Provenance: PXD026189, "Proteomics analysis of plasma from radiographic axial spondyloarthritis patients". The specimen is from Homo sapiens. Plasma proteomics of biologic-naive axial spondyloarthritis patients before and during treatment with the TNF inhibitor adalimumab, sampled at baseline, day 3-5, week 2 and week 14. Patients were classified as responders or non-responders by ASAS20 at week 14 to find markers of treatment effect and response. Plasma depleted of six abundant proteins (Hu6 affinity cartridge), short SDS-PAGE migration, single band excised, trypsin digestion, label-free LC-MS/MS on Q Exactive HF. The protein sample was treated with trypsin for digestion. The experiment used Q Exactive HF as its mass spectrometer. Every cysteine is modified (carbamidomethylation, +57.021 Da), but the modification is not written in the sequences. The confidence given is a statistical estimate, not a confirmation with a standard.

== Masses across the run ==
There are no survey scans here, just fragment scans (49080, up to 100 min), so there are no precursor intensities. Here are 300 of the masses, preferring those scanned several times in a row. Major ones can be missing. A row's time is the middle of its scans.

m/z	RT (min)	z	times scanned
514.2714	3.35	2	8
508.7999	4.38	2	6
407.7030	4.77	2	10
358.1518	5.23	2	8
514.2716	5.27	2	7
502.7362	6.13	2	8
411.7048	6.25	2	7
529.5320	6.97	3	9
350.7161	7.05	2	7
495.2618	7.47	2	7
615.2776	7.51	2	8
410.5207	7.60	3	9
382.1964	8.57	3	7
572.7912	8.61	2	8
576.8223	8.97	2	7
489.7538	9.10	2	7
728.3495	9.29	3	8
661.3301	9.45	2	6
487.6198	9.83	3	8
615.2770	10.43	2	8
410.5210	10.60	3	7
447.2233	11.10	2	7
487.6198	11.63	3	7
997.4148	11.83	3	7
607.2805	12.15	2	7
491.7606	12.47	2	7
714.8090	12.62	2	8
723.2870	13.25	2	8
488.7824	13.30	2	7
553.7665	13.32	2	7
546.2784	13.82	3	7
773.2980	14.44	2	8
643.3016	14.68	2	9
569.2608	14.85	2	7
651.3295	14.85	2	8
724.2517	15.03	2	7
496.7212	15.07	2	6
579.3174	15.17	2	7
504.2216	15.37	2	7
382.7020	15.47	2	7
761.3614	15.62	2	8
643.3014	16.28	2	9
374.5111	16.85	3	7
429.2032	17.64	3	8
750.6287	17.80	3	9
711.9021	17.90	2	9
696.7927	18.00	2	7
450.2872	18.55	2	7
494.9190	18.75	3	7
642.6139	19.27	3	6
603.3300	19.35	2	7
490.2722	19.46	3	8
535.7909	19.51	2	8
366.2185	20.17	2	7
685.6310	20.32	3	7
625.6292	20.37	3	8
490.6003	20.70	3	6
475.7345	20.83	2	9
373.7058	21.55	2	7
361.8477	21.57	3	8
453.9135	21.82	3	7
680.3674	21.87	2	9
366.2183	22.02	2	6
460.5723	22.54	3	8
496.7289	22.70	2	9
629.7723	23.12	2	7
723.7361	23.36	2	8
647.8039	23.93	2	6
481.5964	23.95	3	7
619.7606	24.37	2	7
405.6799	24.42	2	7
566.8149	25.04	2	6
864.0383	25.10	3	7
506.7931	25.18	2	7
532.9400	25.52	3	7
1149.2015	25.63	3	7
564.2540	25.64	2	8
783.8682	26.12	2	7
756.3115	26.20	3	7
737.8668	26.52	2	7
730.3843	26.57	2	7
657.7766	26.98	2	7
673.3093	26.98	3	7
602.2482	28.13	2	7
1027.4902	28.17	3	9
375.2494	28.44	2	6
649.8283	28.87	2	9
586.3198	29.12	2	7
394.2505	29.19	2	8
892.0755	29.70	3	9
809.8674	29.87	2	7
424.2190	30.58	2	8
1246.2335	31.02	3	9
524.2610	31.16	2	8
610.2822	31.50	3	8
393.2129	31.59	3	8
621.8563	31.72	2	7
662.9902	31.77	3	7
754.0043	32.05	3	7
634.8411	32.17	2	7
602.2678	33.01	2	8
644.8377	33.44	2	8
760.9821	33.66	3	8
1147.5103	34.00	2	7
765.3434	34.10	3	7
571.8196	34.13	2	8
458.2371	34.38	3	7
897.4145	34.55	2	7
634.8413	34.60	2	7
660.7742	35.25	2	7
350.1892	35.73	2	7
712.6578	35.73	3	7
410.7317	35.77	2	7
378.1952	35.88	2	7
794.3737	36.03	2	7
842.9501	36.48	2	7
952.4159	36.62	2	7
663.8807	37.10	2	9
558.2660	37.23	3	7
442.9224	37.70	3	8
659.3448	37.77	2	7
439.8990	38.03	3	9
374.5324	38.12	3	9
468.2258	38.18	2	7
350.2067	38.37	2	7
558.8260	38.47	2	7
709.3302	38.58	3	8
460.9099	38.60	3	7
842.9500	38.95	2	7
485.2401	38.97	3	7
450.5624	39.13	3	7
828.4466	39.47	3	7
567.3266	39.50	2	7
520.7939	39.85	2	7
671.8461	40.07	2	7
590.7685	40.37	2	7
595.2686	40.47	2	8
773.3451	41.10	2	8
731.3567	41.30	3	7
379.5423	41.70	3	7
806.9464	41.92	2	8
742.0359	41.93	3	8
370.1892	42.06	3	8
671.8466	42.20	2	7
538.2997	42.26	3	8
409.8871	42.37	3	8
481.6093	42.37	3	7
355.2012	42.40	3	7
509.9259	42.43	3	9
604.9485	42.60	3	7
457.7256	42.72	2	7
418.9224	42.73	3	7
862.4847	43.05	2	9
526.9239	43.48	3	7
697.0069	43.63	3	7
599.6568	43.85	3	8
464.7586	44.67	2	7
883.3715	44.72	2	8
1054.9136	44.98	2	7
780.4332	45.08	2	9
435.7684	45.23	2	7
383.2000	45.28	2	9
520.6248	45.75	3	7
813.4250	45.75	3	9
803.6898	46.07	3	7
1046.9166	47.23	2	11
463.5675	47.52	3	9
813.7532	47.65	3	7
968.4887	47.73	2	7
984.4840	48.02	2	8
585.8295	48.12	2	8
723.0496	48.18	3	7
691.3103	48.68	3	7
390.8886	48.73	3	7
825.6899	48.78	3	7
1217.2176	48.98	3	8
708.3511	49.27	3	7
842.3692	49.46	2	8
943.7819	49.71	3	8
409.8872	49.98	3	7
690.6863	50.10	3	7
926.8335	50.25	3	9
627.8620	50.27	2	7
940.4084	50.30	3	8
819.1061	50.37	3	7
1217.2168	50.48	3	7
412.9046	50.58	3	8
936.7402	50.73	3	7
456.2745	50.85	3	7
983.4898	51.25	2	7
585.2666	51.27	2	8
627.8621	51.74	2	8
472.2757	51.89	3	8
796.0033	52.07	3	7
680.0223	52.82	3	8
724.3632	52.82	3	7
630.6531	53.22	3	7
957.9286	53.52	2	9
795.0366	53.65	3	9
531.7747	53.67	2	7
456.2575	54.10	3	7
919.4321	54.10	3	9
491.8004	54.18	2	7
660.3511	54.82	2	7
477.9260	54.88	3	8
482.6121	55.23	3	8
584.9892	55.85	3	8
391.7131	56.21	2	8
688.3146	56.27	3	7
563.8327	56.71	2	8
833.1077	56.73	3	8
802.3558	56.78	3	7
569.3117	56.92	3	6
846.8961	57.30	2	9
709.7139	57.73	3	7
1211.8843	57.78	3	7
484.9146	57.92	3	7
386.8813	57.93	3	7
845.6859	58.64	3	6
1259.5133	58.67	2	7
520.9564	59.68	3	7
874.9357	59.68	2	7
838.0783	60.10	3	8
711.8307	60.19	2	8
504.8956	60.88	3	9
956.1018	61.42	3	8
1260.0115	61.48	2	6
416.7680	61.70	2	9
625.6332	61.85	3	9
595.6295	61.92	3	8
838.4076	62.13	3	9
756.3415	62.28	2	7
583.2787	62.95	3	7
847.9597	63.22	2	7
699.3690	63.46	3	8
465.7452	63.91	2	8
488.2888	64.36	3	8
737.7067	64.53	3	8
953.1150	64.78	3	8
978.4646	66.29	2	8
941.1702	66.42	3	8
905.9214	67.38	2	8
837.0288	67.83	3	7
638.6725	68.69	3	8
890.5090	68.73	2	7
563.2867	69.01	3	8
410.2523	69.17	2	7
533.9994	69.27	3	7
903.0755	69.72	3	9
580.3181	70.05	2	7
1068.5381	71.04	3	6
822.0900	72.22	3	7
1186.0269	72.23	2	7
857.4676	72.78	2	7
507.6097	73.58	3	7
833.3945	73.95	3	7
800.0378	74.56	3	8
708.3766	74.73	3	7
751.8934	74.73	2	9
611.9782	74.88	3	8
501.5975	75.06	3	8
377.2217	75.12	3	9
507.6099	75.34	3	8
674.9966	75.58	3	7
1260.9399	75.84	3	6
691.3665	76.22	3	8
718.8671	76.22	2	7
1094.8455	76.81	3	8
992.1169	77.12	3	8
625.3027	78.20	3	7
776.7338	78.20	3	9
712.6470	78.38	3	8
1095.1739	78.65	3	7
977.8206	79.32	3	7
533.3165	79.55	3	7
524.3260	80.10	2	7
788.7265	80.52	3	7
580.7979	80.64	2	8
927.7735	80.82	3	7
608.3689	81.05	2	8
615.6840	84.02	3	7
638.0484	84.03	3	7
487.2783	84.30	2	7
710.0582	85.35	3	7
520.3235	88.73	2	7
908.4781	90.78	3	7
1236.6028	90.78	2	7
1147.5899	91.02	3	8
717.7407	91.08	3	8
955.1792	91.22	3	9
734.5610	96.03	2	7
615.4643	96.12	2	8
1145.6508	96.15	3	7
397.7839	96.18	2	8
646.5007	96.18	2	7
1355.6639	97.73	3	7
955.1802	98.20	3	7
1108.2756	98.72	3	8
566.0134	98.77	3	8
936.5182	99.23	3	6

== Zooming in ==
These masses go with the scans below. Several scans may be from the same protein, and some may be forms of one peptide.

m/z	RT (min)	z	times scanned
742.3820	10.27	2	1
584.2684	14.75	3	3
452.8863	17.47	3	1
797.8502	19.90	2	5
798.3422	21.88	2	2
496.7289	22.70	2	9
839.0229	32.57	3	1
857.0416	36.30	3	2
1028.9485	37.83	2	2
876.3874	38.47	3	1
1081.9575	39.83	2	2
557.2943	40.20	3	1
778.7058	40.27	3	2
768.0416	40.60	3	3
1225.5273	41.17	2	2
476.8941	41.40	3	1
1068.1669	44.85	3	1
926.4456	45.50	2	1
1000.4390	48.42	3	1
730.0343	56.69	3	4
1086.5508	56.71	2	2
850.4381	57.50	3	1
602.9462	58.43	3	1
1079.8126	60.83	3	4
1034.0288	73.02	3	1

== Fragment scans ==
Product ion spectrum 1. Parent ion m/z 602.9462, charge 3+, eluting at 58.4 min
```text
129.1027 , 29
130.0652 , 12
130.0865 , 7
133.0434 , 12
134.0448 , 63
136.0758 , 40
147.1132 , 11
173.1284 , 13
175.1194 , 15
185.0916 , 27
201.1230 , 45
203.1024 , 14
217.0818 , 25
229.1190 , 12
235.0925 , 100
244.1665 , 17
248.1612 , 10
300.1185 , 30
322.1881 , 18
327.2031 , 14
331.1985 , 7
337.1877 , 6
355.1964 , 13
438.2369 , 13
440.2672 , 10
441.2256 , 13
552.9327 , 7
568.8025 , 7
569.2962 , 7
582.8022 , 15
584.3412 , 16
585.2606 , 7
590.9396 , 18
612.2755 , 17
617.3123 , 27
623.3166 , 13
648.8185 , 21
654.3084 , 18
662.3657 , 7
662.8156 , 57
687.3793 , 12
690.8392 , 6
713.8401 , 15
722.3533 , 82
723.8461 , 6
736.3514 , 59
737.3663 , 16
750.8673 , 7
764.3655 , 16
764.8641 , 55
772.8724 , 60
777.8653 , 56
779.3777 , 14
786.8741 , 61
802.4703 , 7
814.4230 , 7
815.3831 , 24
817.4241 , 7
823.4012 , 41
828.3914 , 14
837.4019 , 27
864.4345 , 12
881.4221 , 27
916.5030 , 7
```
Best candidate: NPDRELRPWCFTTD, probability 99%
Fragment annotation:
- 134.0448: y1
- 235.0925: y2
- 612.2755: b5
- 582.8022: b9(2+)
- 662.8156: b10(2+)
- 736.3514: b11(2+)
- 786.8741: b12(2+)
- 837.4019: b13(2+)
- 217.0818: y2-H2O
- 864.4345: b7-NH3
- 654.3084: b10-NH3(2+)
- 777.8653: b12-H2O(2+)
- 828.3914: b13-H2O(2+)
- 133.0434: immonium C(cam)

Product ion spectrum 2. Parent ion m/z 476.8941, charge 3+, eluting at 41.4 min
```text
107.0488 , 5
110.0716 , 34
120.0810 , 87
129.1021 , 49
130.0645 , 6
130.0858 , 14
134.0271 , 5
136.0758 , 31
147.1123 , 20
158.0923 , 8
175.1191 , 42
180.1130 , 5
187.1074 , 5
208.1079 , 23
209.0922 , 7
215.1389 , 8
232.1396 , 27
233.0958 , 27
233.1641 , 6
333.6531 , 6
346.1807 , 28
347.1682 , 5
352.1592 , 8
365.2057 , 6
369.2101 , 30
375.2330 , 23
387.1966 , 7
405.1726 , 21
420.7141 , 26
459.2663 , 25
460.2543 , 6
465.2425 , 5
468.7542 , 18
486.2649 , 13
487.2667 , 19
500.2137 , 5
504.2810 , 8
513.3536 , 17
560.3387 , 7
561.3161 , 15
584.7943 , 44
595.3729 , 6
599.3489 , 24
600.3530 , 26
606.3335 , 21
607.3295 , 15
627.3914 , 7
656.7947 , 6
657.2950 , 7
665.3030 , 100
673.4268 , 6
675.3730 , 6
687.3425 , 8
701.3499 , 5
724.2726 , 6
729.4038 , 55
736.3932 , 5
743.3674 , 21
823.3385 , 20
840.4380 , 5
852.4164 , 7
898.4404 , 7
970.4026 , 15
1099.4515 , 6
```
Best candidate: VCN[Deamidated]RYEFLNGR, probability 95%
Fragment annotation:
- 175.1191: y1
- 232.1396: y2
- 346.1807: y3
- 459.2663: y4
- 606.3335: y5
- 898.4404: y7
- 665.3030: y10(2+)
- 823.3385: b6
- 970.4026: b7
- 158.0923: y1-NH3
- 656.7947: y10-NH3(2+)
- 120.0810: immonium F
- 136.0758: immonium Y
- 657.2950: y10-NH3(2+)+i

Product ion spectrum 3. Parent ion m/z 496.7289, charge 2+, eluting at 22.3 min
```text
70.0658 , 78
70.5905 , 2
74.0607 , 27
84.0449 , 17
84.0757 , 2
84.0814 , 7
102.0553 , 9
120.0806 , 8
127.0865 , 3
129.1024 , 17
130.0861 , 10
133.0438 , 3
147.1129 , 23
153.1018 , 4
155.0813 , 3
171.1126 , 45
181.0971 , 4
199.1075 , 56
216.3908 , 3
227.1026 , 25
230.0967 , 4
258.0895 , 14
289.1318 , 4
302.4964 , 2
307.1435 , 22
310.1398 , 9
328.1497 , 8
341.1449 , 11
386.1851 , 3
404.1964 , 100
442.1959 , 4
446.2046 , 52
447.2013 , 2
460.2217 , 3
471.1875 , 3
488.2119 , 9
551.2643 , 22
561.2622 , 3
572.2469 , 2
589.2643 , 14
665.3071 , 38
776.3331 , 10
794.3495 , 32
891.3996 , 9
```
Best candidate: TPENFPCK, probability 99%
Fragment annotation:
- 147.1129: y1
- 307.1435: y2
- 404.1964: y3
- 551.2643: y4
- 665.3071: y5
- 794.3495: y6
- 891.3996: y7
- 446.2046: y7(2+)
- 199.1075: b2
- 328.1497: b3
- 442.1959: b4
- 589.2643: b5
- 129.1024: y1-H2O
- 130.0861: y1-NH3
- 289.1318: y2-H2O
- 386.1851: y3-H2O
- 776.3331: y6-H2O
- 181.0971: b2-H2O
- 310.1398: b3-H2O
- 74.0607: a1
- 171.1126: a2
- 561.2622: a5
- 488.2119: p-NH3(2+)
- 227.1026: int PE
- 230.0967: int PC-CO
- 258.0895: int PC
- 341.1449: int PEN
- 70.0658: immonium P
- 84.0449: immonium E-H2O
- 84.0814: immonium K-NH3
- 102.0553: immonium E
- 120.0806: immonium F
- 133.0438: immonium C(cam)

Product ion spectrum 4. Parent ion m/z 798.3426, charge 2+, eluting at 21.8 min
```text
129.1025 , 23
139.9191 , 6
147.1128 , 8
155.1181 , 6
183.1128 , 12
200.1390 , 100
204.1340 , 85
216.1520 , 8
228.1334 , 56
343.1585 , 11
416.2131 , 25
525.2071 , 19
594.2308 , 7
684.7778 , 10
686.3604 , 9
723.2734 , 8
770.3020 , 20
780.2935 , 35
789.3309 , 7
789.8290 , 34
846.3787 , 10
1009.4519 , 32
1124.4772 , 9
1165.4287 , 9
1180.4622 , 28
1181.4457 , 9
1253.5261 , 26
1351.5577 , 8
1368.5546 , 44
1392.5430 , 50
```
Best candidate: NLDEN[Deamidated]YCRNPDGK, probability 98%
Fragment annotation:
- 147.1128: y1
- 204.1340: y2
- 416.2131: y4
- 686.3604: y6
- 846.3787: y7
- 1009.4519: y8
- 1124.4772: y9
- 1253.5261: y10
- 1368.5546: y11
- 684.7778: y11(2+)
- 228.1334: b2
- 343.1585: b3
- 1180.4622: b9
- 1392.5430: b11
- 129.1025: y1-H2O
- 525.2071: b8-NH3(2+)
- 200.1390: a2
- 789.3309: p-H2O(2+)
- 789.8290: p-NH3(2+)

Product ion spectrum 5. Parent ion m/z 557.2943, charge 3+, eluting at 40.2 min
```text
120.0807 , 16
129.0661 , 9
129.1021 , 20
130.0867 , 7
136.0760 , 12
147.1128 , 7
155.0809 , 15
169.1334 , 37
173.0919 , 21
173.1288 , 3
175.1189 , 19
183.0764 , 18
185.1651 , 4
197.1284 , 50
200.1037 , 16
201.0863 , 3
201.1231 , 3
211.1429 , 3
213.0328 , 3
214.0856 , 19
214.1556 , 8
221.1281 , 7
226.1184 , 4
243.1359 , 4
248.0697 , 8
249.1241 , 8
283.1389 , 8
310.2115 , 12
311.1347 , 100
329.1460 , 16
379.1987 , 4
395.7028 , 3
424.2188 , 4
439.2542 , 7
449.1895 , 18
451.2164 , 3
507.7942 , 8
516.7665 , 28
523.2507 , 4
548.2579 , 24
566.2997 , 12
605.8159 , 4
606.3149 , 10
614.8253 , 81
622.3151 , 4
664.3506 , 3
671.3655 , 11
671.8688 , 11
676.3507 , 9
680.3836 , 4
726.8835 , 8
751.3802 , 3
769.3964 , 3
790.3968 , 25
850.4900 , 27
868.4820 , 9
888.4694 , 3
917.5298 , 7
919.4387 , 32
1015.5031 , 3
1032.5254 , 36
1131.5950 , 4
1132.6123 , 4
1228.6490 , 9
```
Best candidate: EAQLPVIENKVCNR, probability 99%
Fragment annotation:
- 175.1189: y1
- 449.1895: y3
- 548.2579: y4
- 676.3507: y5
- 790.3968: y6
- 395.7028: y6(2+)
- 919.4387: y7
- 1032.5254: y8
- 516.7665: y8(2+)
- 1131.5950: y9
- 566.2997: y9(2+)
- 1228.6490: y10
- 614.8253: y10(2+)
- 671.3655: y11(2+)
- 201.0863: b2
- 329.1460: b3
- 451.2164: y7-H2O(2+)
- 1015.5031: y8-NH3
- 605.8159: y10-H2O(2+)
- 606.3149: y10-NH3(2+)
- 726.8835: y12-NH3(2+)
- 183.0764: b2-H2O
- 311.1347: b3-H2O
- 424.2188: b4-H2O
- 173.0919: a2
- 169.1334: int PV-CO
- 197.1284: int PV
- 200.1037: int AQ
- 211.1429: int LP
- 310.2115: int LPV
- 439.2542: int PVIE
- 671.8688: y11(2+)+i

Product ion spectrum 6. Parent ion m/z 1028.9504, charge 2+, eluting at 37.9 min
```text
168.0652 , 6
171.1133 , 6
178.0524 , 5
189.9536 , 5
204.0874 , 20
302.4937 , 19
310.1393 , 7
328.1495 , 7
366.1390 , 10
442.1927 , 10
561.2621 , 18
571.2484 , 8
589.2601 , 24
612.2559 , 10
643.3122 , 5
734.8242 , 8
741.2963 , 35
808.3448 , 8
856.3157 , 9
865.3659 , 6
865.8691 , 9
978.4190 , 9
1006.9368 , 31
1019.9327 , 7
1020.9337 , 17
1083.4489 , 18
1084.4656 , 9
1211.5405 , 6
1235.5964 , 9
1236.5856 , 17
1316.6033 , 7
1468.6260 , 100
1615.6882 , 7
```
Relative to scan 3, the neutral mass is about 1064.44 Da heavier. Shared peaks include that scan's b3, b4 and b5. Moved by the same mass, divided by the ion's charge: that scan's y1 to 1211.5405 (y9 here), y3 to 1468.6260 (y11 here), y4 to 1615.6882 (y12 here), y7(2+) to 978.4190 (y15(2+) here).
Best candidate: TPENFPCKNLDENYCR, probability 99%
Fragment annotation:
- 612.2559: y4
- 741.2963: y5
- 856.3157: y6
- 1083.4489: y8
- 1211.5405: y9
- 1468.6260: y11
- 734.8242: y11(2+)
- 1615.6882: y12
- 808.3448: y12(2+)
- 865.3659: y13(2+)
- 978.4190: y15(2+)
- 328.1495: b3
- 442.1927: b4
- 589.2601: b5
- 1316.6033: b11
- 310.1393: b3-H2O
- 571.2484: b5-H2O
- 171.1133: a2
- 561.2621: a5
- 1019.9327: p-H2O(2+)
- 865.8691: y13(2+)+i

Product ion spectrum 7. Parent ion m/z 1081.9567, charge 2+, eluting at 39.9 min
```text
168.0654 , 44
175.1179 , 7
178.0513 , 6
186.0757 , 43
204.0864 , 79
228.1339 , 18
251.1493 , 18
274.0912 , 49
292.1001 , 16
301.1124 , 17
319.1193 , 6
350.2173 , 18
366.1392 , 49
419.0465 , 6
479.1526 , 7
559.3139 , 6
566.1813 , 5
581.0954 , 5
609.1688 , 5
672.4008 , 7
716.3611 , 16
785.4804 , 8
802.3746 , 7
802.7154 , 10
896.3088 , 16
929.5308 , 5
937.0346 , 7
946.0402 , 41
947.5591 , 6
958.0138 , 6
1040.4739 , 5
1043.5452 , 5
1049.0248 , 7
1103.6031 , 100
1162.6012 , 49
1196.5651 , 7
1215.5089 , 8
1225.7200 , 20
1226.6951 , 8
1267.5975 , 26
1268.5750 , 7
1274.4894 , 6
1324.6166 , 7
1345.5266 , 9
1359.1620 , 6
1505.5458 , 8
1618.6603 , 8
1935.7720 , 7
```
Best candidate: VQSTELCAGHLAGGTDSCQGD, probability 99%
Fragment annotation:
- 319.1193: y3
- 479.1526: y4
- 566.1813: y5
- 896.3088: y9
- 1274.4894: y13
- 1345.5266: y14
- 1505.5458: y15
- 1618.6603: y16
- 1935.7720: y19
- 228.1339: b2
- 1196.5651: b11
- 1267.5975: b12
- 1324.6166: b13
- 301.1124: y3-H2O

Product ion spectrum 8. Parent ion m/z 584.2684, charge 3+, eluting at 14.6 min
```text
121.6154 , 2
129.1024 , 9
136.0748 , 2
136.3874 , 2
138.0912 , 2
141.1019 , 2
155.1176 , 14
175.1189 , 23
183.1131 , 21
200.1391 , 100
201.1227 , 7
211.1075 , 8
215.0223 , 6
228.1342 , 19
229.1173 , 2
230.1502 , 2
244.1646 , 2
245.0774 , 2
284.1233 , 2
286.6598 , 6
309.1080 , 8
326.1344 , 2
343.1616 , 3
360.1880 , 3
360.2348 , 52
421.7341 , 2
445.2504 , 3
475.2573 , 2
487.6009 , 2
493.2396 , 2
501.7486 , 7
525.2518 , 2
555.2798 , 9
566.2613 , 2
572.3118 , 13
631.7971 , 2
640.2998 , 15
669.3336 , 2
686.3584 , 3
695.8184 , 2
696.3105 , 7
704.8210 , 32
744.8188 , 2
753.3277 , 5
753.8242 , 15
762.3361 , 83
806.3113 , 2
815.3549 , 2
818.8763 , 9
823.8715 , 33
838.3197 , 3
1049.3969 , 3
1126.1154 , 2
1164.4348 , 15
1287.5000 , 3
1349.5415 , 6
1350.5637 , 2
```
Compared with scan 4, the neutral mass is about 155.11 Da heavier. Recurring here: scan 4's b2 and b3. Shifted by that mass, divided by the ion's charge: scan 4's y11(2+) to 762.3361 (y12(2+) here).
Best candidate: NLDENYCRNPDGKR, probability 99%
Fragment annotation:
- 175.1189: y1
- 360.2348: y3
- 475.2573: y4
- 572.3118: y5
- 286.6598: y5(2+)
- 686.3584: y6
- 421.7341: y7(2+)
- 501.7486: y8(2+)
- 640.2998: y10(2+)
- 704.8210: y11(2+)
- 762.3361: y12(2+)
- 818.8763: y13(2+)
- 228.1342: b2
- 343.1616: b3
- 669.3336: y6-NH3
- 493.2396: y8-NH3(2+)
- 695.8184: y11-H2O(2+)
- 696.3105: y11-NH3(2+)
- 753.3277: y12-H2O(2+)
- 753.8242: y12-NH3(2+)
- 211.1075: b2-NH3
- 326.1344: b3-NH3
- 200.1391: a2
- 201.1227: int LD-CO
- 229.1173: int LD
- 245.0774: int DE
- 136.0748: immonium Y

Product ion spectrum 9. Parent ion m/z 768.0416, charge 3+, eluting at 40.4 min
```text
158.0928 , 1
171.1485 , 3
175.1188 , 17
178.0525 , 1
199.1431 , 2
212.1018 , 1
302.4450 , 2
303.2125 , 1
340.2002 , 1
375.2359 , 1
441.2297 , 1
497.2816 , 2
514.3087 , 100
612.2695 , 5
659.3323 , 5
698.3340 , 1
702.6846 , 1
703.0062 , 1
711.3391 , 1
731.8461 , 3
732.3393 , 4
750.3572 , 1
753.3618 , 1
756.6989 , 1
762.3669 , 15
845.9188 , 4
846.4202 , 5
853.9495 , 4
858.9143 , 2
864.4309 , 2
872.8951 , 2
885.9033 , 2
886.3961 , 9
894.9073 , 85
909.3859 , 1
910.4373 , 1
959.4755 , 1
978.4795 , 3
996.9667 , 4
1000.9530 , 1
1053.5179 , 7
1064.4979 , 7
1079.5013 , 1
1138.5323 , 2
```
Best candidate: NPDRELRPWCFTTDPNKR, probability 90%
Fragment annotation:
- 175.1188: y1
- 303.2125: y2
- 514.3087: y4
- 978.4795: y8
- 1138.5323: y9
- 711.3391: y11(2+)
- 845.9188: y13(2+)
- 910.4373: y14(2+)
- 659.3323: y15(3+)
- 212.1018: b2
- 612.2695: b5
- 441.2297: b7(2+)
- 894.9073: b14(2+)
- 1064.4979: b17(2+)
- 158.0928: y1-NH3
- 497.2816: y4-NH3
- 864.4309: b7-NH3
- 885.9033: b14-H2O(2+)
- 886.3961: b14-NH3(2+)
- 762.3669: p-NH3(3+)
- 846.4202: y13(2+)+i

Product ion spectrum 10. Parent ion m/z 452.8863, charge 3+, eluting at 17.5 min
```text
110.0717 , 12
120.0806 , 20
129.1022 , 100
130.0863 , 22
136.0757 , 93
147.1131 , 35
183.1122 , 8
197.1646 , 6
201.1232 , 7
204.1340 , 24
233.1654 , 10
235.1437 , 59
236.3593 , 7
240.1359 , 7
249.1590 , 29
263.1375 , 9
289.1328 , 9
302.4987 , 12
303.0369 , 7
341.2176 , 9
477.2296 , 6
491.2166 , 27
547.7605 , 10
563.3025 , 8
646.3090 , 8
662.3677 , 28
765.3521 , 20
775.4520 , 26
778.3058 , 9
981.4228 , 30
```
Best candidate: VYLSECKTGN[Deamidated]GK, probability 95%
Fragment annotation:
- 147.1131: y1
- 204.1340: y2
- 477.2296: y5
- 765.3521: y7
- 981.4228: y9
- 491.2166: y9(2+)
- 547.7605: y10(2+)
- 263.1375: b2
- 129.1022: y1-H2O
- 130.0863: y1-NH3
- 235.1437: a2
- 183.1122: int LS-H2O
- 201.1232: int LS
- 289.1328: int CK
- 136.0757: immonium Y

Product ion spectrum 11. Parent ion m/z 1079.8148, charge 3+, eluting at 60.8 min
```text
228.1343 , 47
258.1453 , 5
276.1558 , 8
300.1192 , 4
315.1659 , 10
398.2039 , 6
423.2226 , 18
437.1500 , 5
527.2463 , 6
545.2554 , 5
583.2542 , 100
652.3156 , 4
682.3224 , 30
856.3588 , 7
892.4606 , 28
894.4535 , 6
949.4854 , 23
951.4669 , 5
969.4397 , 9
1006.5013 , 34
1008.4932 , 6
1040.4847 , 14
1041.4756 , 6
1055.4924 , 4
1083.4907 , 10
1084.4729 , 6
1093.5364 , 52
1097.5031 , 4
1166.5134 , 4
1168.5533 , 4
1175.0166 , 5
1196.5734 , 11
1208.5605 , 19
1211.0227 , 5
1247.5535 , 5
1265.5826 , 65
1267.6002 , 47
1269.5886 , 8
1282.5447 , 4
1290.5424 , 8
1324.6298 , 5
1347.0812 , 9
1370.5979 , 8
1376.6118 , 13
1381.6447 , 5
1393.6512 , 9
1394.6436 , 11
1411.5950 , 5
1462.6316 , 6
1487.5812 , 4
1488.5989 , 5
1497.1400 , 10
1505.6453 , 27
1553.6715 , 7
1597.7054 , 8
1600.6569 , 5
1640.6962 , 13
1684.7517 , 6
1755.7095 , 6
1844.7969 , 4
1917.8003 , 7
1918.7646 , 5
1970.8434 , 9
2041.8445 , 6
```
Compared with scan 7, this peptide measures about 1074.52 Da heavier. The peaks in common include scan 7's b2, b11, b12 and b13. Shifted by that mass: that scan's y3 to 1393.6512 (y13 here), y4 to 1553.6715 (y14 here), y5 to 1640.6962 (y15 here), y9 to 1970.8434 (y19 here).
Best candidate: VQSTELCAGHLAGGTDSCQGDSGGPLVCFEK, probability 99%
Fragment annotation:
- 276.1558: y2
- 423.2226: y3
- 583.2542: y4
- 682.3224: y5
- 398.2039: y6(2+)
- 892.4606: y7
- 949.4854: y8
- 1006.5013: y9
- 1093.5364: y10
- 1208.5605: y11
- 1265.5826: y12
- 1393.6512: y13
- 1553.6715: y14
- 1640.6962: y15
- 1755.7095: y16
- 1970.8434: y19
- 2041.8445: y20
- 1175.0166: y23(2+)
- 1290.5424: y25(2+)
- 1347.0812: y26(2+)
- 1411.5950: y27(2+)
- 1505.6453: y29(2+)
- 228.1343: b2
- 315.1659: b3
- 545.2554: b5
- 1083.4907: b10
- 1196.5734: b11
- 1267.6002: b12
- 1324.6298: b13
- 1381.6447: b14
- 1597.7054: b16
- 1684.7517: b17
- 1844.7969: b18
- 258.1453: y2-H2O
- 1247.5535: y12-H2O
- 1376.6118: y13-NH3
- 1166.5134: y23-NH3(2+)
- 1497.1400: y29-NH3(2+)
- 527.2463: b5-H2O
- 1055.4924: a10
- 437.1500: int CFE
- 1394.6436: y13+i

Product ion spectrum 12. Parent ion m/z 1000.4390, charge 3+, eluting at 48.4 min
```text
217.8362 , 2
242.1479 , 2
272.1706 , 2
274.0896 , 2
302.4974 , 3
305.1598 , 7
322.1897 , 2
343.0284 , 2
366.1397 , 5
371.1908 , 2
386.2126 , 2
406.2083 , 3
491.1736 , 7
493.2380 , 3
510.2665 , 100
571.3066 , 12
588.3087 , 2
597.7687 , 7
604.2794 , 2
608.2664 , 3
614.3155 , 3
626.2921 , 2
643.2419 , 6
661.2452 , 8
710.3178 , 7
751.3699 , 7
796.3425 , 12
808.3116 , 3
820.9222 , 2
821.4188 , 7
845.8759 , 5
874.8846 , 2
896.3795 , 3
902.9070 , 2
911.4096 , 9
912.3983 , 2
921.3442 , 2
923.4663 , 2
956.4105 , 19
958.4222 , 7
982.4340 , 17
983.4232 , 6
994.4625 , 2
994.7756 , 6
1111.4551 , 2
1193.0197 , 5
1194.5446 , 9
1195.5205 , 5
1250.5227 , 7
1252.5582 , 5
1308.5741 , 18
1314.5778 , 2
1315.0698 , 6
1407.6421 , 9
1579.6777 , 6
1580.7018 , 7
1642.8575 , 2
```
Best candidate: AGLEKN[Deamidated]YCRNPDGDVGGPWCYTTNPR isolated at M+1, probability 90%
Fragment annotation:
- 272.1706: y2
- 386.2126: y3
- 588.3087: y5
- 751.3699: y6
- 911.4096: y7
- 1194.5446: y9
- 597.7687: y9(2+)
- 1308.5741: y11
- 1407.6421: y12
- 1579.6777: y14
- 896.3795: y16(2+)
- 1193.0197: y20(2+)
- 1250.5227: y21(2+)
- 1314.5778: y22(2+)
- 242.1479: b3
- 371.1908: b4
- 614.3155: b6
- 604.2794: b10(2+)
- 710.3178: b12(2+)
- 796.3425: b14(2+)
- 845.8759: b15(2+)
- 902.9070: b17(2+)
- 1315.0698: y22(2+)+i

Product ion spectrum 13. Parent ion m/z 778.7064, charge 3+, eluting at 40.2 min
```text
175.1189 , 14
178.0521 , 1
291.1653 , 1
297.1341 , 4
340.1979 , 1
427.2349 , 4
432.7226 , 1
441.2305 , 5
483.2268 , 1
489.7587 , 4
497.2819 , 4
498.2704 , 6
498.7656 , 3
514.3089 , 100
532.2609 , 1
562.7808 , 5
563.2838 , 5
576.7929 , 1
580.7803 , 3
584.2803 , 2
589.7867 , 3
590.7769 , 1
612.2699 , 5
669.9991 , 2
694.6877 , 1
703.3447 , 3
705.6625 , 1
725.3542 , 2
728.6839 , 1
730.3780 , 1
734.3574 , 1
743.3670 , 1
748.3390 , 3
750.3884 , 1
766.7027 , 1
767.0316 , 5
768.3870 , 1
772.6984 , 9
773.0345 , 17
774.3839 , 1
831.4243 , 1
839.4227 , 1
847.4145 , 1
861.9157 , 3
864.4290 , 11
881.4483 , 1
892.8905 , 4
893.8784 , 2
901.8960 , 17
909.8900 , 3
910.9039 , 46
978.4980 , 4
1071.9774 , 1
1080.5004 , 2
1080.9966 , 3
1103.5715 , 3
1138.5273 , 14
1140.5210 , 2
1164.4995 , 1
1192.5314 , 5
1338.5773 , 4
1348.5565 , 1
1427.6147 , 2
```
Against scan 9, this peptide measures about 31.99 Da heavier. Shared peaks include that scan's b5, b7(2+), y1, y4 and y9. Shifted by that mass, divided by the ion's charge: scan 9's b14(2+) to 910.9039, b17(2+) to 1080.5004, y13(2+) to 861.9157, y15(3+) to 669.9991.
Best candidate: NPDRELRPW[Dioxidation]CFTTDPNKR, probability 90%
Fragment annotation:
- 175.1189: y1
- 514.3089: y4
- 730.3780: y6
- 831.4243: y7
- 1138.5273: y9
- 861.9157: y13(2+)
- 669.9991: y15(3+)
- 483.2268: b4
- 612.2699: b5
- 725.3542: b6
- 881.4483: b7
- 441.2305: b7(2+)
- 978.4980: b8
- 489.7587: b8(2+)
- 910.9039: b14(2+)
- 1080.5004: b17(2+)
- 497.2819: y4-NH3
- 864.4290: b7-NH3
- 432.7226: b7-NH3(2+)
- 589.7867: b9-H2O(2+)
- 1338.5773: b10-H2O
- 901.8960: b14-H2O(2+)
- 1071.9774: b17-NH3(2+)
- 772.6984: p-H2O(3+)
- 773.0345: p-NH3(3+)
- 340.1979: int PNK
- 1080.9966: b17(2+)+i

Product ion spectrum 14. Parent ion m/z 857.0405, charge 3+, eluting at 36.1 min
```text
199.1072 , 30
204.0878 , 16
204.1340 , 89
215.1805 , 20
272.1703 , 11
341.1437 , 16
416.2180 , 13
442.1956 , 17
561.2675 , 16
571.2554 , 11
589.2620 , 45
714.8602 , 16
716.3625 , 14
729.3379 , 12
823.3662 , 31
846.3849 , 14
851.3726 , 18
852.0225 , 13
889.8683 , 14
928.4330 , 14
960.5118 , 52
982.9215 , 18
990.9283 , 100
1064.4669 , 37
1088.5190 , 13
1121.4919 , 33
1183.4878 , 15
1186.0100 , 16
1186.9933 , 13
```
Best candidate: TPENFPCKN[Deamidated]LDENYCRNPDGK, probability 45%; alternatively TPENFPCKNLDENYCRN[Deamidated]PDGK, probability 25%; alternatively TPENFPCKNLDEN[Deamidated]YCRNPDGK, probability 10%
Fragment annotation for the leading candidate:
- 204.1340: y2
- 416.2180: y4
- 846.3849: y7
- 990.9283: y16(2+)
- 1064.4669: y17(2+)
- 1121.4919: y18(2+)
- 1186.0100: y19(2+)
- 199.1072: b2
- 442.1956: b4
- 589.2620: b5
- 1183.4878: b19(2+)
- 571.2554: b5-H2O
- 561.2675: a5
- 851.3726: p-NH3(3+)
- 341.1437: int PEN

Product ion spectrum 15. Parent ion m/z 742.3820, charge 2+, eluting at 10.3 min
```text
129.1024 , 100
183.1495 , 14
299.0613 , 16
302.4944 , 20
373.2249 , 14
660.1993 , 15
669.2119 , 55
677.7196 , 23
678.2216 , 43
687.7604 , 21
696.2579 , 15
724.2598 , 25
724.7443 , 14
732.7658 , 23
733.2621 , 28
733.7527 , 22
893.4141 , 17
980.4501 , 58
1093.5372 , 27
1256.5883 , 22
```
Best candidate: KVYLSECKTGNGK, probability 90%
Fragment annotation:
- 893.4141: y8
- 980.4501: y9
- 1093.5372: y10
- 1256.5883: y11
- 129.1024: y1-H2O
- 373.2249: b3-H2O

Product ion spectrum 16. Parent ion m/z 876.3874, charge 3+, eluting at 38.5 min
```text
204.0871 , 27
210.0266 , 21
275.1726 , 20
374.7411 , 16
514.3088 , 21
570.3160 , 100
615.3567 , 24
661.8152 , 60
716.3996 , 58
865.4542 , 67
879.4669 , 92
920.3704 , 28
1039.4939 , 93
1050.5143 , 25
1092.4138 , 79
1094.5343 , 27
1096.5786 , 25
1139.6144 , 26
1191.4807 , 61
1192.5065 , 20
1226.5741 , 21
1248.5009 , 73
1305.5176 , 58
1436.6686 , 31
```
Best candidate: NYCRNPDGDVGGPWCYTTNPRK, probability 90%
Fragment annotation:
- 514.3088: y4
- 615.3567: y5
- 716.3996: y6
- 879.4669: y7
- 1039.4939: y8
- 661.8152: y10(2+)
- 1436.6686: y12
- 920.3704: b7
- 1092.4138: b9
- 1191.4807: b10
- 1248.5009: b11
- 1305.5176: b12

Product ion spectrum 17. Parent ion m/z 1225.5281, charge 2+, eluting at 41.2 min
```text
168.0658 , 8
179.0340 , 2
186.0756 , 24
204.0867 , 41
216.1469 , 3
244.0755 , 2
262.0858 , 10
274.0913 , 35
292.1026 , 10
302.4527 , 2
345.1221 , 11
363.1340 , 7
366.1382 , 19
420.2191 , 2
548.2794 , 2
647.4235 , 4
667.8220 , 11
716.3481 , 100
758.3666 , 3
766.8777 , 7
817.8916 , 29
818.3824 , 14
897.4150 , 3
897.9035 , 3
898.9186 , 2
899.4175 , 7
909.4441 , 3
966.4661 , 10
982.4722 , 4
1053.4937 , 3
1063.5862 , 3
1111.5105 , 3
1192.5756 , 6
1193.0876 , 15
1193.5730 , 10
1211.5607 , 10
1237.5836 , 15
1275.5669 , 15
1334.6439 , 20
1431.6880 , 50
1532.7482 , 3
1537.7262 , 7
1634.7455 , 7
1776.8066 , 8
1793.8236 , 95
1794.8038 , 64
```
Best candidate: CTTPPPSSGPTYQCLK and O-linked sugar of composition HexNAc1Hex1NeuAc1 (+656.228 Da), position not fixed by the fragments, probability 90%
Fragment annotation:
- 548.2794: y4
- 909.4441: y7
- 966.4661: y8
- 1053.4937: y9
- 1237.5836: y11
- 1334.6439: y12
- 667.8220: y12(2+)
- 1431.6880: y13
- 716.3481: y13(2+)
- 1532.7482: y14
- 766.8777: y14(2+)
- 262.0858: b2
- 363.1340: b3
- 758.3666: y14-NH3(2+)
- 244.0755: b2-H2O
- 345.1221: b3-H2O
- 168.0658: HexNAc-2H2O
- 186.0756: HexNAc-H2O
- 204.0867: HexNAc
- 274.0913: NeuAc-H2O
- 292.1026: NeuAc
- 366.1382: HexHexNAc
- 897.4150: Y0(2+)
- 1793.8236: Y0

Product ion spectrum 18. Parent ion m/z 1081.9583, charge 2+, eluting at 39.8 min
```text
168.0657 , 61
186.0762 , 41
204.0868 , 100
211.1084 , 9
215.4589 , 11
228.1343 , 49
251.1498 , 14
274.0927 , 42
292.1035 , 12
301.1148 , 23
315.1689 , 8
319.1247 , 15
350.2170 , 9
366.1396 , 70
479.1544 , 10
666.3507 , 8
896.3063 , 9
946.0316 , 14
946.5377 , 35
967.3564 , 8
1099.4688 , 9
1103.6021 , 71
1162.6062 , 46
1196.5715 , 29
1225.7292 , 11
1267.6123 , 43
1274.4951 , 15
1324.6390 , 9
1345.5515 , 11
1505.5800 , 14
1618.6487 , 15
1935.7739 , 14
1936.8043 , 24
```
Same precursor as scan 7 and at about the same time. Recurring here: that scan's b13, y3, y4, y9, y13, y14, y16 and y19.
Best candidate: VQSTELCAGHLAGGTDSCQGD, probability 99%
Fragment annotation:
- 319.1247: y3
- 479.1544: y4
- 896.3063: y9
- 967.3564: y10
- 1274.4951: y13
- 1345.5515: y14
- 1505.5800: y15
- 1618.6487: y16
- 1935.7739: y19
- 228.1343: b2
- 315.1689: b3
- 1196.5715: b11
- 1267.6123: b12
- 1324.6390: b13
- 301.1148: y3-H2O
- 211.1084: b2-NH3

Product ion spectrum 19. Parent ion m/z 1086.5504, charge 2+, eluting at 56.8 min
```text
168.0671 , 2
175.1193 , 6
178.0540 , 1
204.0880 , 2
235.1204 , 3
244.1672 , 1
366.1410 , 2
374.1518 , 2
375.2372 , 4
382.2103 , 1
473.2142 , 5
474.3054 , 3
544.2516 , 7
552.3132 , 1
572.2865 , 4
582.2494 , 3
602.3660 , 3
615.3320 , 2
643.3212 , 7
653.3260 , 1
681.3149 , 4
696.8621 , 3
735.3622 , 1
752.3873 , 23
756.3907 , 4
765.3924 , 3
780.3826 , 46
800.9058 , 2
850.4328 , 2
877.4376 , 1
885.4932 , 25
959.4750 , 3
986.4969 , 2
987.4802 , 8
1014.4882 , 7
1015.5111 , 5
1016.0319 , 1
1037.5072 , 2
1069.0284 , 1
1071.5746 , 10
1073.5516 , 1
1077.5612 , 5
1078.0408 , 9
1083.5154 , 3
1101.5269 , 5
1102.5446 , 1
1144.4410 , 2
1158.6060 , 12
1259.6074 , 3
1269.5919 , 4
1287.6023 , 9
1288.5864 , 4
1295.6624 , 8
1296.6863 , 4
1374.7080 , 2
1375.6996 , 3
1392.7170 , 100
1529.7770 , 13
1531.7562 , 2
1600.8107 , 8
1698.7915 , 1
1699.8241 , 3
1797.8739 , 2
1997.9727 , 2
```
Best candidate: VVGGCVAHPHSWPWQVSLR, probability 99%
Fragment annotation:
- 175.1193: y1
- 375.2372: y3
- 474.3054: y4
- 602.3660: y5
- 885.4932: y7
- 1071.5746: y8
- 1158.6060: y9
- 1295.6624: y10
- 1392.7170: y11
- 696.8621: y11(2+)
- 1529.7770: y12
- 765.3924: y12(2+)
- 1600.8107: y13
- 800.9058: y13(2+)
- 850.4328: y14(2+)
- 987.4802: y17(2+)
- 473.2142: b5
- 572.2865: b6
- 643.3212: b7
- 780.3826: b8
- 877.4376: b9
- 1014.4882: b10
- 1101.5269: b11
- 1287.6023: b12
- 1698.7915: b15
- 1797.8739: b16
- 1997.9727: b18
- 1374.7080: y11-H2O
- 1375.6996: y11-NH3
- 756.3907: y12-H2O(2+)
- 1083.5154: b11-H2O
- 1269.5919: b12-H2O
- 615.3320: a7
- 752.3873: a8
- 986.4969: a10
- 1259.6074: a12
- 1078.0408: p-NH3(2+)
- 235.1204: int HP
- 374.1518: int VGGC

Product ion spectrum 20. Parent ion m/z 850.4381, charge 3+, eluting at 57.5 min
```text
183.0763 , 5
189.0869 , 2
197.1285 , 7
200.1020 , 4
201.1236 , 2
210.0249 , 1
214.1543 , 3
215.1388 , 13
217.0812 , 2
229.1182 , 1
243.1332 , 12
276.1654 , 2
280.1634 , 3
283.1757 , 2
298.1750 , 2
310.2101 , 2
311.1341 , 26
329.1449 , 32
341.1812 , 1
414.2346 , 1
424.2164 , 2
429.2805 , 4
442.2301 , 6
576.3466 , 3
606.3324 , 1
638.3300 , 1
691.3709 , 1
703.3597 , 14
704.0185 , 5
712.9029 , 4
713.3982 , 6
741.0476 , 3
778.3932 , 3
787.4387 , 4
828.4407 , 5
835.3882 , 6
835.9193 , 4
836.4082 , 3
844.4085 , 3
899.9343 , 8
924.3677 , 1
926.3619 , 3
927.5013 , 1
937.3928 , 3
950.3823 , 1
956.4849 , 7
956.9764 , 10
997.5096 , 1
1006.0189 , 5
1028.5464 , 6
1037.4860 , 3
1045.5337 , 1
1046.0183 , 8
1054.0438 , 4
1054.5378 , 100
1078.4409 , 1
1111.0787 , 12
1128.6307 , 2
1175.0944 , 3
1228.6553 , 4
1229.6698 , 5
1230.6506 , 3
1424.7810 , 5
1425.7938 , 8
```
Relative to scan 5, the neutral mass is about 879.43 Da heavier. The peaks in common include that scan's b3. Moved by the same mass, divided by the ion's charge: that scan's y1 to 1054.5378 (y8 here), y8(2+) to 956.4849 (y15(2+) here), y9(2+) to 1006.0189 (y16(2+) here), y11(2+) to 1111.0787 (y18(2+) here).
Best candidate: EAQLPVIENKVCNRYEFLNGR, probability 99%
Fragment annotation:
- 606.3324: y5
- 1054.5378: y8
- 778.3932: y12(2+)
- 899.9343: y14(2+)
- 956.4849: y15(2+)
- 1006.0189: y16(2+)
- 1111.0787: y18(2+)
- 1175.0944: y19(2+)
- 329.1449: b3
- 442.2301: b4
- 691.3709: b12(2+)
- 1046.0183: b17(2+)
- 997.5096: y16-NH3(2+)
- 1045.5337: y17-H2O(2+)
- 183.0763: b2-H2O
- 311.1341: b3-H2O
- 424.2164: b4-H2O
- 414.2346: a4
- 197.1285: int PV
- 200.1020: int AQ
- 215.1388: int IE-CO
- 243.1332: int IE
- 310.2101: int LPV

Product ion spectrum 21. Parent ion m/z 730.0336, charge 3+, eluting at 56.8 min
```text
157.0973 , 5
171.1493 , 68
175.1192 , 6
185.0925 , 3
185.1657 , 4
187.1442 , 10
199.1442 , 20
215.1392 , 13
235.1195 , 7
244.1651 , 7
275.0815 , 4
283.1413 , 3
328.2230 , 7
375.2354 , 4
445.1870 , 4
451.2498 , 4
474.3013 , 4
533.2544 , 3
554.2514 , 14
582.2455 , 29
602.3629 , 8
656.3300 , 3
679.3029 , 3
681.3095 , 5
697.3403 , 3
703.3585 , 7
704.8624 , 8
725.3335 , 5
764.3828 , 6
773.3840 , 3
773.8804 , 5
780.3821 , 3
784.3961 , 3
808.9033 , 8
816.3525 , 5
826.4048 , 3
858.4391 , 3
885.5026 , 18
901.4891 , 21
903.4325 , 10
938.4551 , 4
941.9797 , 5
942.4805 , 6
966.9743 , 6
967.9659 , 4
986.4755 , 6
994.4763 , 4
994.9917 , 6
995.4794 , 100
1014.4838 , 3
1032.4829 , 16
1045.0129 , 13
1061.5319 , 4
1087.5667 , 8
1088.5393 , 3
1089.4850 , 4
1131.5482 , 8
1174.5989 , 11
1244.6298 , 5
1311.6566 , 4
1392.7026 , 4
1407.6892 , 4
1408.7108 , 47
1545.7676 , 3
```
Against scan 19, this peptide measures about 15.99 Da heavier. The peaks in common include that scan's b8, b10, y1, y3, y4 and y5. Moved by the same mass: scan 19's y7 to 901.4891, y8 to 1087.5667, y9 to 1174.5989, y10 to 1311.6566, y11 to 1408.7108.
Best candidate: VVGGCVAHPHSWPW[Oxidation]QVSLR, probability 65%; alternatively VVGGCVAHPHSWP[Oxidation]WQVSLR, probability 5%
Fragment annotation for the leading candidate:
- 175.1192: y1
- 375.2354: y3
- 474.3013: y4
- 602.3629: y5
- 901.4891: y7
- 451.2498: y7(2+)
- 1087.5667: y8
- 1174.5989: y9
- 1311.6566: y10
- 656.3300: y10(2+)
- 1408.7108: y11
- 704.8624: y11(2+)
- 1545.7676: y12
- 773.3840: y12(2+)
- 808.9033: y13(2+)
- 858.4391: y14(2+)
- 938.4551: y15(2+)
- 966.9743: y16(2+)
- 995.4794: y17(2+)
- 1045.0129: y18(2+)
- 199.1442: b2
- 780.3821: b8
- 1014.4838: b10
- 764.3828: y12-H2O(2+)
- 986.4755: y17-H2O(2+)
- 171.1493: a2
- 157.0973: int VG
- 235.1195: int HP
- 275.0815: int GGC
- 773.8804: y12(2+)+i

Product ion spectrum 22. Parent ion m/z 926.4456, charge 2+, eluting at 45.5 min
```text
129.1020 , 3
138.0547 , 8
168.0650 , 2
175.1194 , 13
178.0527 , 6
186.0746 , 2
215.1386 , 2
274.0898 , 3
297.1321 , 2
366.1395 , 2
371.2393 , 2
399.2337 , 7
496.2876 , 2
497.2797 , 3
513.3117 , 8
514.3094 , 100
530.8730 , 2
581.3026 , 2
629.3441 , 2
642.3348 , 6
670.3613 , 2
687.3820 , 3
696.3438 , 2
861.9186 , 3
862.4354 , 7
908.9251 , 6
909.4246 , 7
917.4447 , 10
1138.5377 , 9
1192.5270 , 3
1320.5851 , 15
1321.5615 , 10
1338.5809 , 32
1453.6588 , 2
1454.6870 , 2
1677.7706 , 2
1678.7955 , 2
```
Compared with scan 13, this peptide measures about 482.22 Da lighter. The peaks in common include scan 13's y1, y4, y9 and y13(2+). Moved by the same mass: that scan's b7 to 399.2337 (b3 here), b8 to 496.2876 (b4 here).
Best candidate: ELRPW[Dioxidation]CFTTDPNKR, probability 90%
Fragment annotation:
- 175.1194: y1
- 514.3094: y4
- 629.3441: y5
- 1138.5377: y9
- 1453.6588: y11
- 861.9186: y13(2+)
- 399.2337: b3
- 496.2876: b4
- 1338.5809: b10
- 1677.7706: b13
- 497.2797: y4-NH3
- 696.3438: b5-H2O
- 1320.5851: b10-H2O
- 1321.5615: b10-NH3
- 215.1386: a2
- 371.2393: a3
- 917.4447: p-H2O(2+)

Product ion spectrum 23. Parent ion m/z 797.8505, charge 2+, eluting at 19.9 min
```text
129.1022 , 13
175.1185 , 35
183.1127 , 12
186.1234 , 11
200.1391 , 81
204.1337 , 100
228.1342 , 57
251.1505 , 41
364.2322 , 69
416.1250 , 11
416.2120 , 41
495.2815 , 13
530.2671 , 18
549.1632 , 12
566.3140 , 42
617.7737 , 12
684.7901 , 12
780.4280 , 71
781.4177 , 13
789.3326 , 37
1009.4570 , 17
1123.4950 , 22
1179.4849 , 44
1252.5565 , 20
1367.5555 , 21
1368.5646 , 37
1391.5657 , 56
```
Relative to scan 4, the neutral mass is about 0.98 Da lighter. Recurring here: scan 4's b2, y2, y4 and y8. Moved by the same mass: that scan's b9 to 1179.4849, b11 to 1391.5657, y9 to 1123.4950, y10 to 1252.5565, y11 to 1367.5555.
Best candidate: NLDENYCRNPDGK, probability 98%
Fragment annotation:
- 204.1337: y2
- 416.2120: y4
- 530.2671: y5
- 1009.4570: y8
- 1123.4950: y9
- 1252.5565: y10
- 1367.5555: y11
- 228.1342: b2
- 1179.4849: b9
- 1391.5657: b11
- 129.1022: y1-H2O
- 186.1234: y2-H2O
- 617.7737: y10-H2O(2+)
- 200.1391: a2
- 789.3326: p-NH3(2+)

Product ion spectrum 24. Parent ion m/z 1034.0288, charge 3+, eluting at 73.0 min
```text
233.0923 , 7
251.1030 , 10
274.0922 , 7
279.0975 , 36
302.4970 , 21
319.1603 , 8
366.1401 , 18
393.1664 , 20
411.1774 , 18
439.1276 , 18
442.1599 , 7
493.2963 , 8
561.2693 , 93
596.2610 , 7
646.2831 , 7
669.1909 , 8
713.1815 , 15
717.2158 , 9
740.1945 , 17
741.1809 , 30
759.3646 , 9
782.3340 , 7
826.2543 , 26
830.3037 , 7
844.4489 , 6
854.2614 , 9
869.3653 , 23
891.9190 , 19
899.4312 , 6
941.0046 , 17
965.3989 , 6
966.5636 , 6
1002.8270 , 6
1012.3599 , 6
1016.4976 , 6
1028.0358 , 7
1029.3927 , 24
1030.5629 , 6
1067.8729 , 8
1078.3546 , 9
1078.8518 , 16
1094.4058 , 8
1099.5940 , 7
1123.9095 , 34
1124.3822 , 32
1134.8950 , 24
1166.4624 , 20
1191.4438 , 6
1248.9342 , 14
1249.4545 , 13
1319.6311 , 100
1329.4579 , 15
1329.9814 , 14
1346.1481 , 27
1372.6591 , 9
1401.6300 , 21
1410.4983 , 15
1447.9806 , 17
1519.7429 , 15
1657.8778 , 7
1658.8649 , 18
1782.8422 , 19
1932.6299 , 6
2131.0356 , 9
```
Best candidate: YDYCDILECEEECMHCSGENYDGK plus an aluminium ion in place of three protons (+23.958 Da), site not determined, probability 40%
Fragment annotation:
- 319.1603: y3
- 596.2610: y5
- 782.3340: y7
- 869.3653: y8
- 1029.3927: y9
- 1166.4624: y10
- 1002.8270: y16(2+)
- 1123.9095: y18(2+)
- 1329.9814: y21(2+)
- 279.0975: b2
- 442.1599: b3
- 741.1809: b5
- 854.2614: b6
- 1012.3599: y9-NH3
- 251.1030: a2
- 713.1815: a5
- 1028.0358: p-H2O(3+)
- 439.1276: int DYC

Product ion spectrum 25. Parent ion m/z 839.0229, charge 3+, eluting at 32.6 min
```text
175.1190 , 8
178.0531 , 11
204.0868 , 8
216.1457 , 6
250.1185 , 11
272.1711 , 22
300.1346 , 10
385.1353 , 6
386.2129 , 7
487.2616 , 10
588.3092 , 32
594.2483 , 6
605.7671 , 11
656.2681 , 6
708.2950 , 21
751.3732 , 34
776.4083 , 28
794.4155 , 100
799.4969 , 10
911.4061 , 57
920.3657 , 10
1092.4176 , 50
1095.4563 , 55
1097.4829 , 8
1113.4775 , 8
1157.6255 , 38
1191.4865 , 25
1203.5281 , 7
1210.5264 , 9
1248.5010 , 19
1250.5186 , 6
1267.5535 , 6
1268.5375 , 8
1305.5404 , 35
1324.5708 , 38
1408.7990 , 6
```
Relative to scan 16, the neutral mass is about 112.09 Da lighter. The peaks in common include scan 16's b7, b9, b10, b11 and b12. Moved by the same mass, divided by the ion's charge: that scan's y10(2+) to 605.7671 (y9(2+) here), y12 to 1324.5708 (y11 here).
Best candidate: NYCRNPDGDVGGPW[Oxidation]CYTTNPR, probability 70%; alternatively NYCRNPDGDVGGP[Oxidation]WCYTTNPR, probability 5%
Fragment annotation for the leading candidate:
- 175.1190: y1
- 272.1711: y2
- 386.2129: y3
- 487.2616: y4
- 588.3092: y5
- 751.3732: y6
- 911.4061: y7
- 1113.4775: y8
- 1210.5264: y9
- 605.7671: y9(2+)
- 1267.5535: y10
- 1324.5708: y11
- 594.2483: b4
- 708.2950: b5
- 920.3657: b7
- 1092.4176: b9
- 1191.4865: b10
- 1248.5010: b11
- 1305.5404: b12
- 1095.4563: y8-H2O
- 1250.5186: y10-NH3
- 250.1185: a2
- 300.1346: int PW[Oxidation]
- 385.1353: int PDGD

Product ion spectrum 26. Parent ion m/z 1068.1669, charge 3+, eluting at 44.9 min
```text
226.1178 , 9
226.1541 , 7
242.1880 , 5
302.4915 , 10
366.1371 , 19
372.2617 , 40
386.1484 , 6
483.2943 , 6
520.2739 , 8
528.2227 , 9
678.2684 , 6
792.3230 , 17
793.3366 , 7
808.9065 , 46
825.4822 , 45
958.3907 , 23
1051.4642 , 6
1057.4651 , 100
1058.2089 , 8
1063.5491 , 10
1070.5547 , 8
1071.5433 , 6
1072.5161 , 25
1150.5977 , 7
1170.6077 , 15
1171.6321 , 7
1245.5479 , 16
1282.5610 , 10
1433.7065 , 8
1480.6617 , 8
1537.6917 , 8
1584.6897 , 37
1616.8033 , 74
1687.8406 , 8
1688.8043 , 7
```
Best candidate: KLYDYCDVPQCAAPSFDCGKPQVEPKK isolated at M+2, probability 90%
Fragment annotation:
- 372.2617: y3
- 825.4822: y7
- 1616.8033: y14
- 808.9065: y14(2+)
- 1687.8406: y15
- 1072.5161: y19(2+)
- 242.1880: b2
- 520.2739: b4
- 958.3907: b7
- 1057.4651: b8
- 1282.5610: b10
- 1584.6897: b13
- 483.2943: y4-H2O
- 226.1178: int PQ
- 226.1541: int KP
- 386.1484: int PQC
- 528.2227: int PQCAA

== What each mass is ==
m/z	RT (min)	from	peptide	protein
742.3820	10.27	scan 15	KVYLSECKTGNGK	PLG
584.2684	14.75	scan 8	NLDENYCRNPDGKR	PLG
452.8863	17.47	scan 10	VYLSECKTGN[Deamidated]GK	PLG
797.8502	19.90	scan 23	NLDENYCRNPDGK	PLG
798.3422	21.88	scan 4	NLDEN[Deamidated]YCRNPDGK	PLG
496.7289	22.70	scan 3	TPENFPCK	PLG
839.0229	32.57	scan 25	NYCRNPDGDVGGPW[Oxidation]CYTTNPR (uncertain)	PLG, if the peptide is right
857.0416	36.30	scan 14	TPENFPCKN[Deamidated]LDENYCRNPDGK (site uncertain)	PLG
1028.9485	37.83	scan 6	TPENFPCKNLDENYCR	PLG
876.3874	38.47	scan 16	NYCRNPDGDVGGPWCYTTNPRK	PLG
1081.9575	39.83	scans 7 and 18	VQSTELCAGHLAGGTDSCQGD	PLG
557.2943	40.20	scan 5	EAQLPVIENKVCNR	PLG
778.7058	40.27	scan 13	NPDRELRPW[Dioxidation]CFTTDPNKR	PLG
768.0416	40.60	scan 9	NPDRELRPWCFTTDPNKR	PLG
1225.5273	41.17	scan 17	CTTPPPSSGPTYQCLK + O-linked sugar of composition HexNAc1Hex1NeuAc1 (+656.228 Da) (site open)	PLG
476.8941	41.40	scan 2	VCN[Deamidated]RYEFLNGR	PLG
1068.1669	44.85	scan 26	KLYDYCDVPQCAAPSFDCGKPQVEPKK isolated at M+2	PLG
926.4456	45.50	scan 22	ELRPW[Dioxidation]CFTTDPNKR	PLG
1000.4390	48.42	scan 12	AGLEKN[Deamidated]YCRNPDGDVGGPWCYTTNPR isolated at M+1	PLG
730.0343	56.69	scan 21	VVGGCVAHPHSWPW[Oxidation]QVSLR (uncertain)	PLG, if the peptide is right
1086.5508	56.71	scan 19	VVGGCVAHPHSWPWQVSLR	PLG
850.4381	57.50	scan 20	EAQLPVIENKVCNRYEFLNGR	PLG
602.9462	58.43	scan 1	NPDRELRPWCFTTD	PLG
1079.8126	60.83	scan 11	VQSTELCAGHLAGGTDSCQGDSGGPLVCFEK	PLG
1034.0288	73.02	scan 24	YDYCDILECEEECMHCSGENYDGK with an aluminium ion in place of three protons (+23.958 Da); the site is not settled (only a guess)	PLG, if the peptide is right

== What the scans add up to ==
- Scans 1, 2, 3, 4, 5, 6, 7, 8, 9, 10, 11, 12, 13, 14, 15, 16, 17, 18, 19, 20, 22, 23 and 26: 20 peptides of Plasminogen (PLG, P00747). These scans cover residues 97-109, 236-253, 262-277, 310-331, 524-576, 581-599 and 718-769 of its 810 residues. Scans 21, 24 and 25 may belong here too.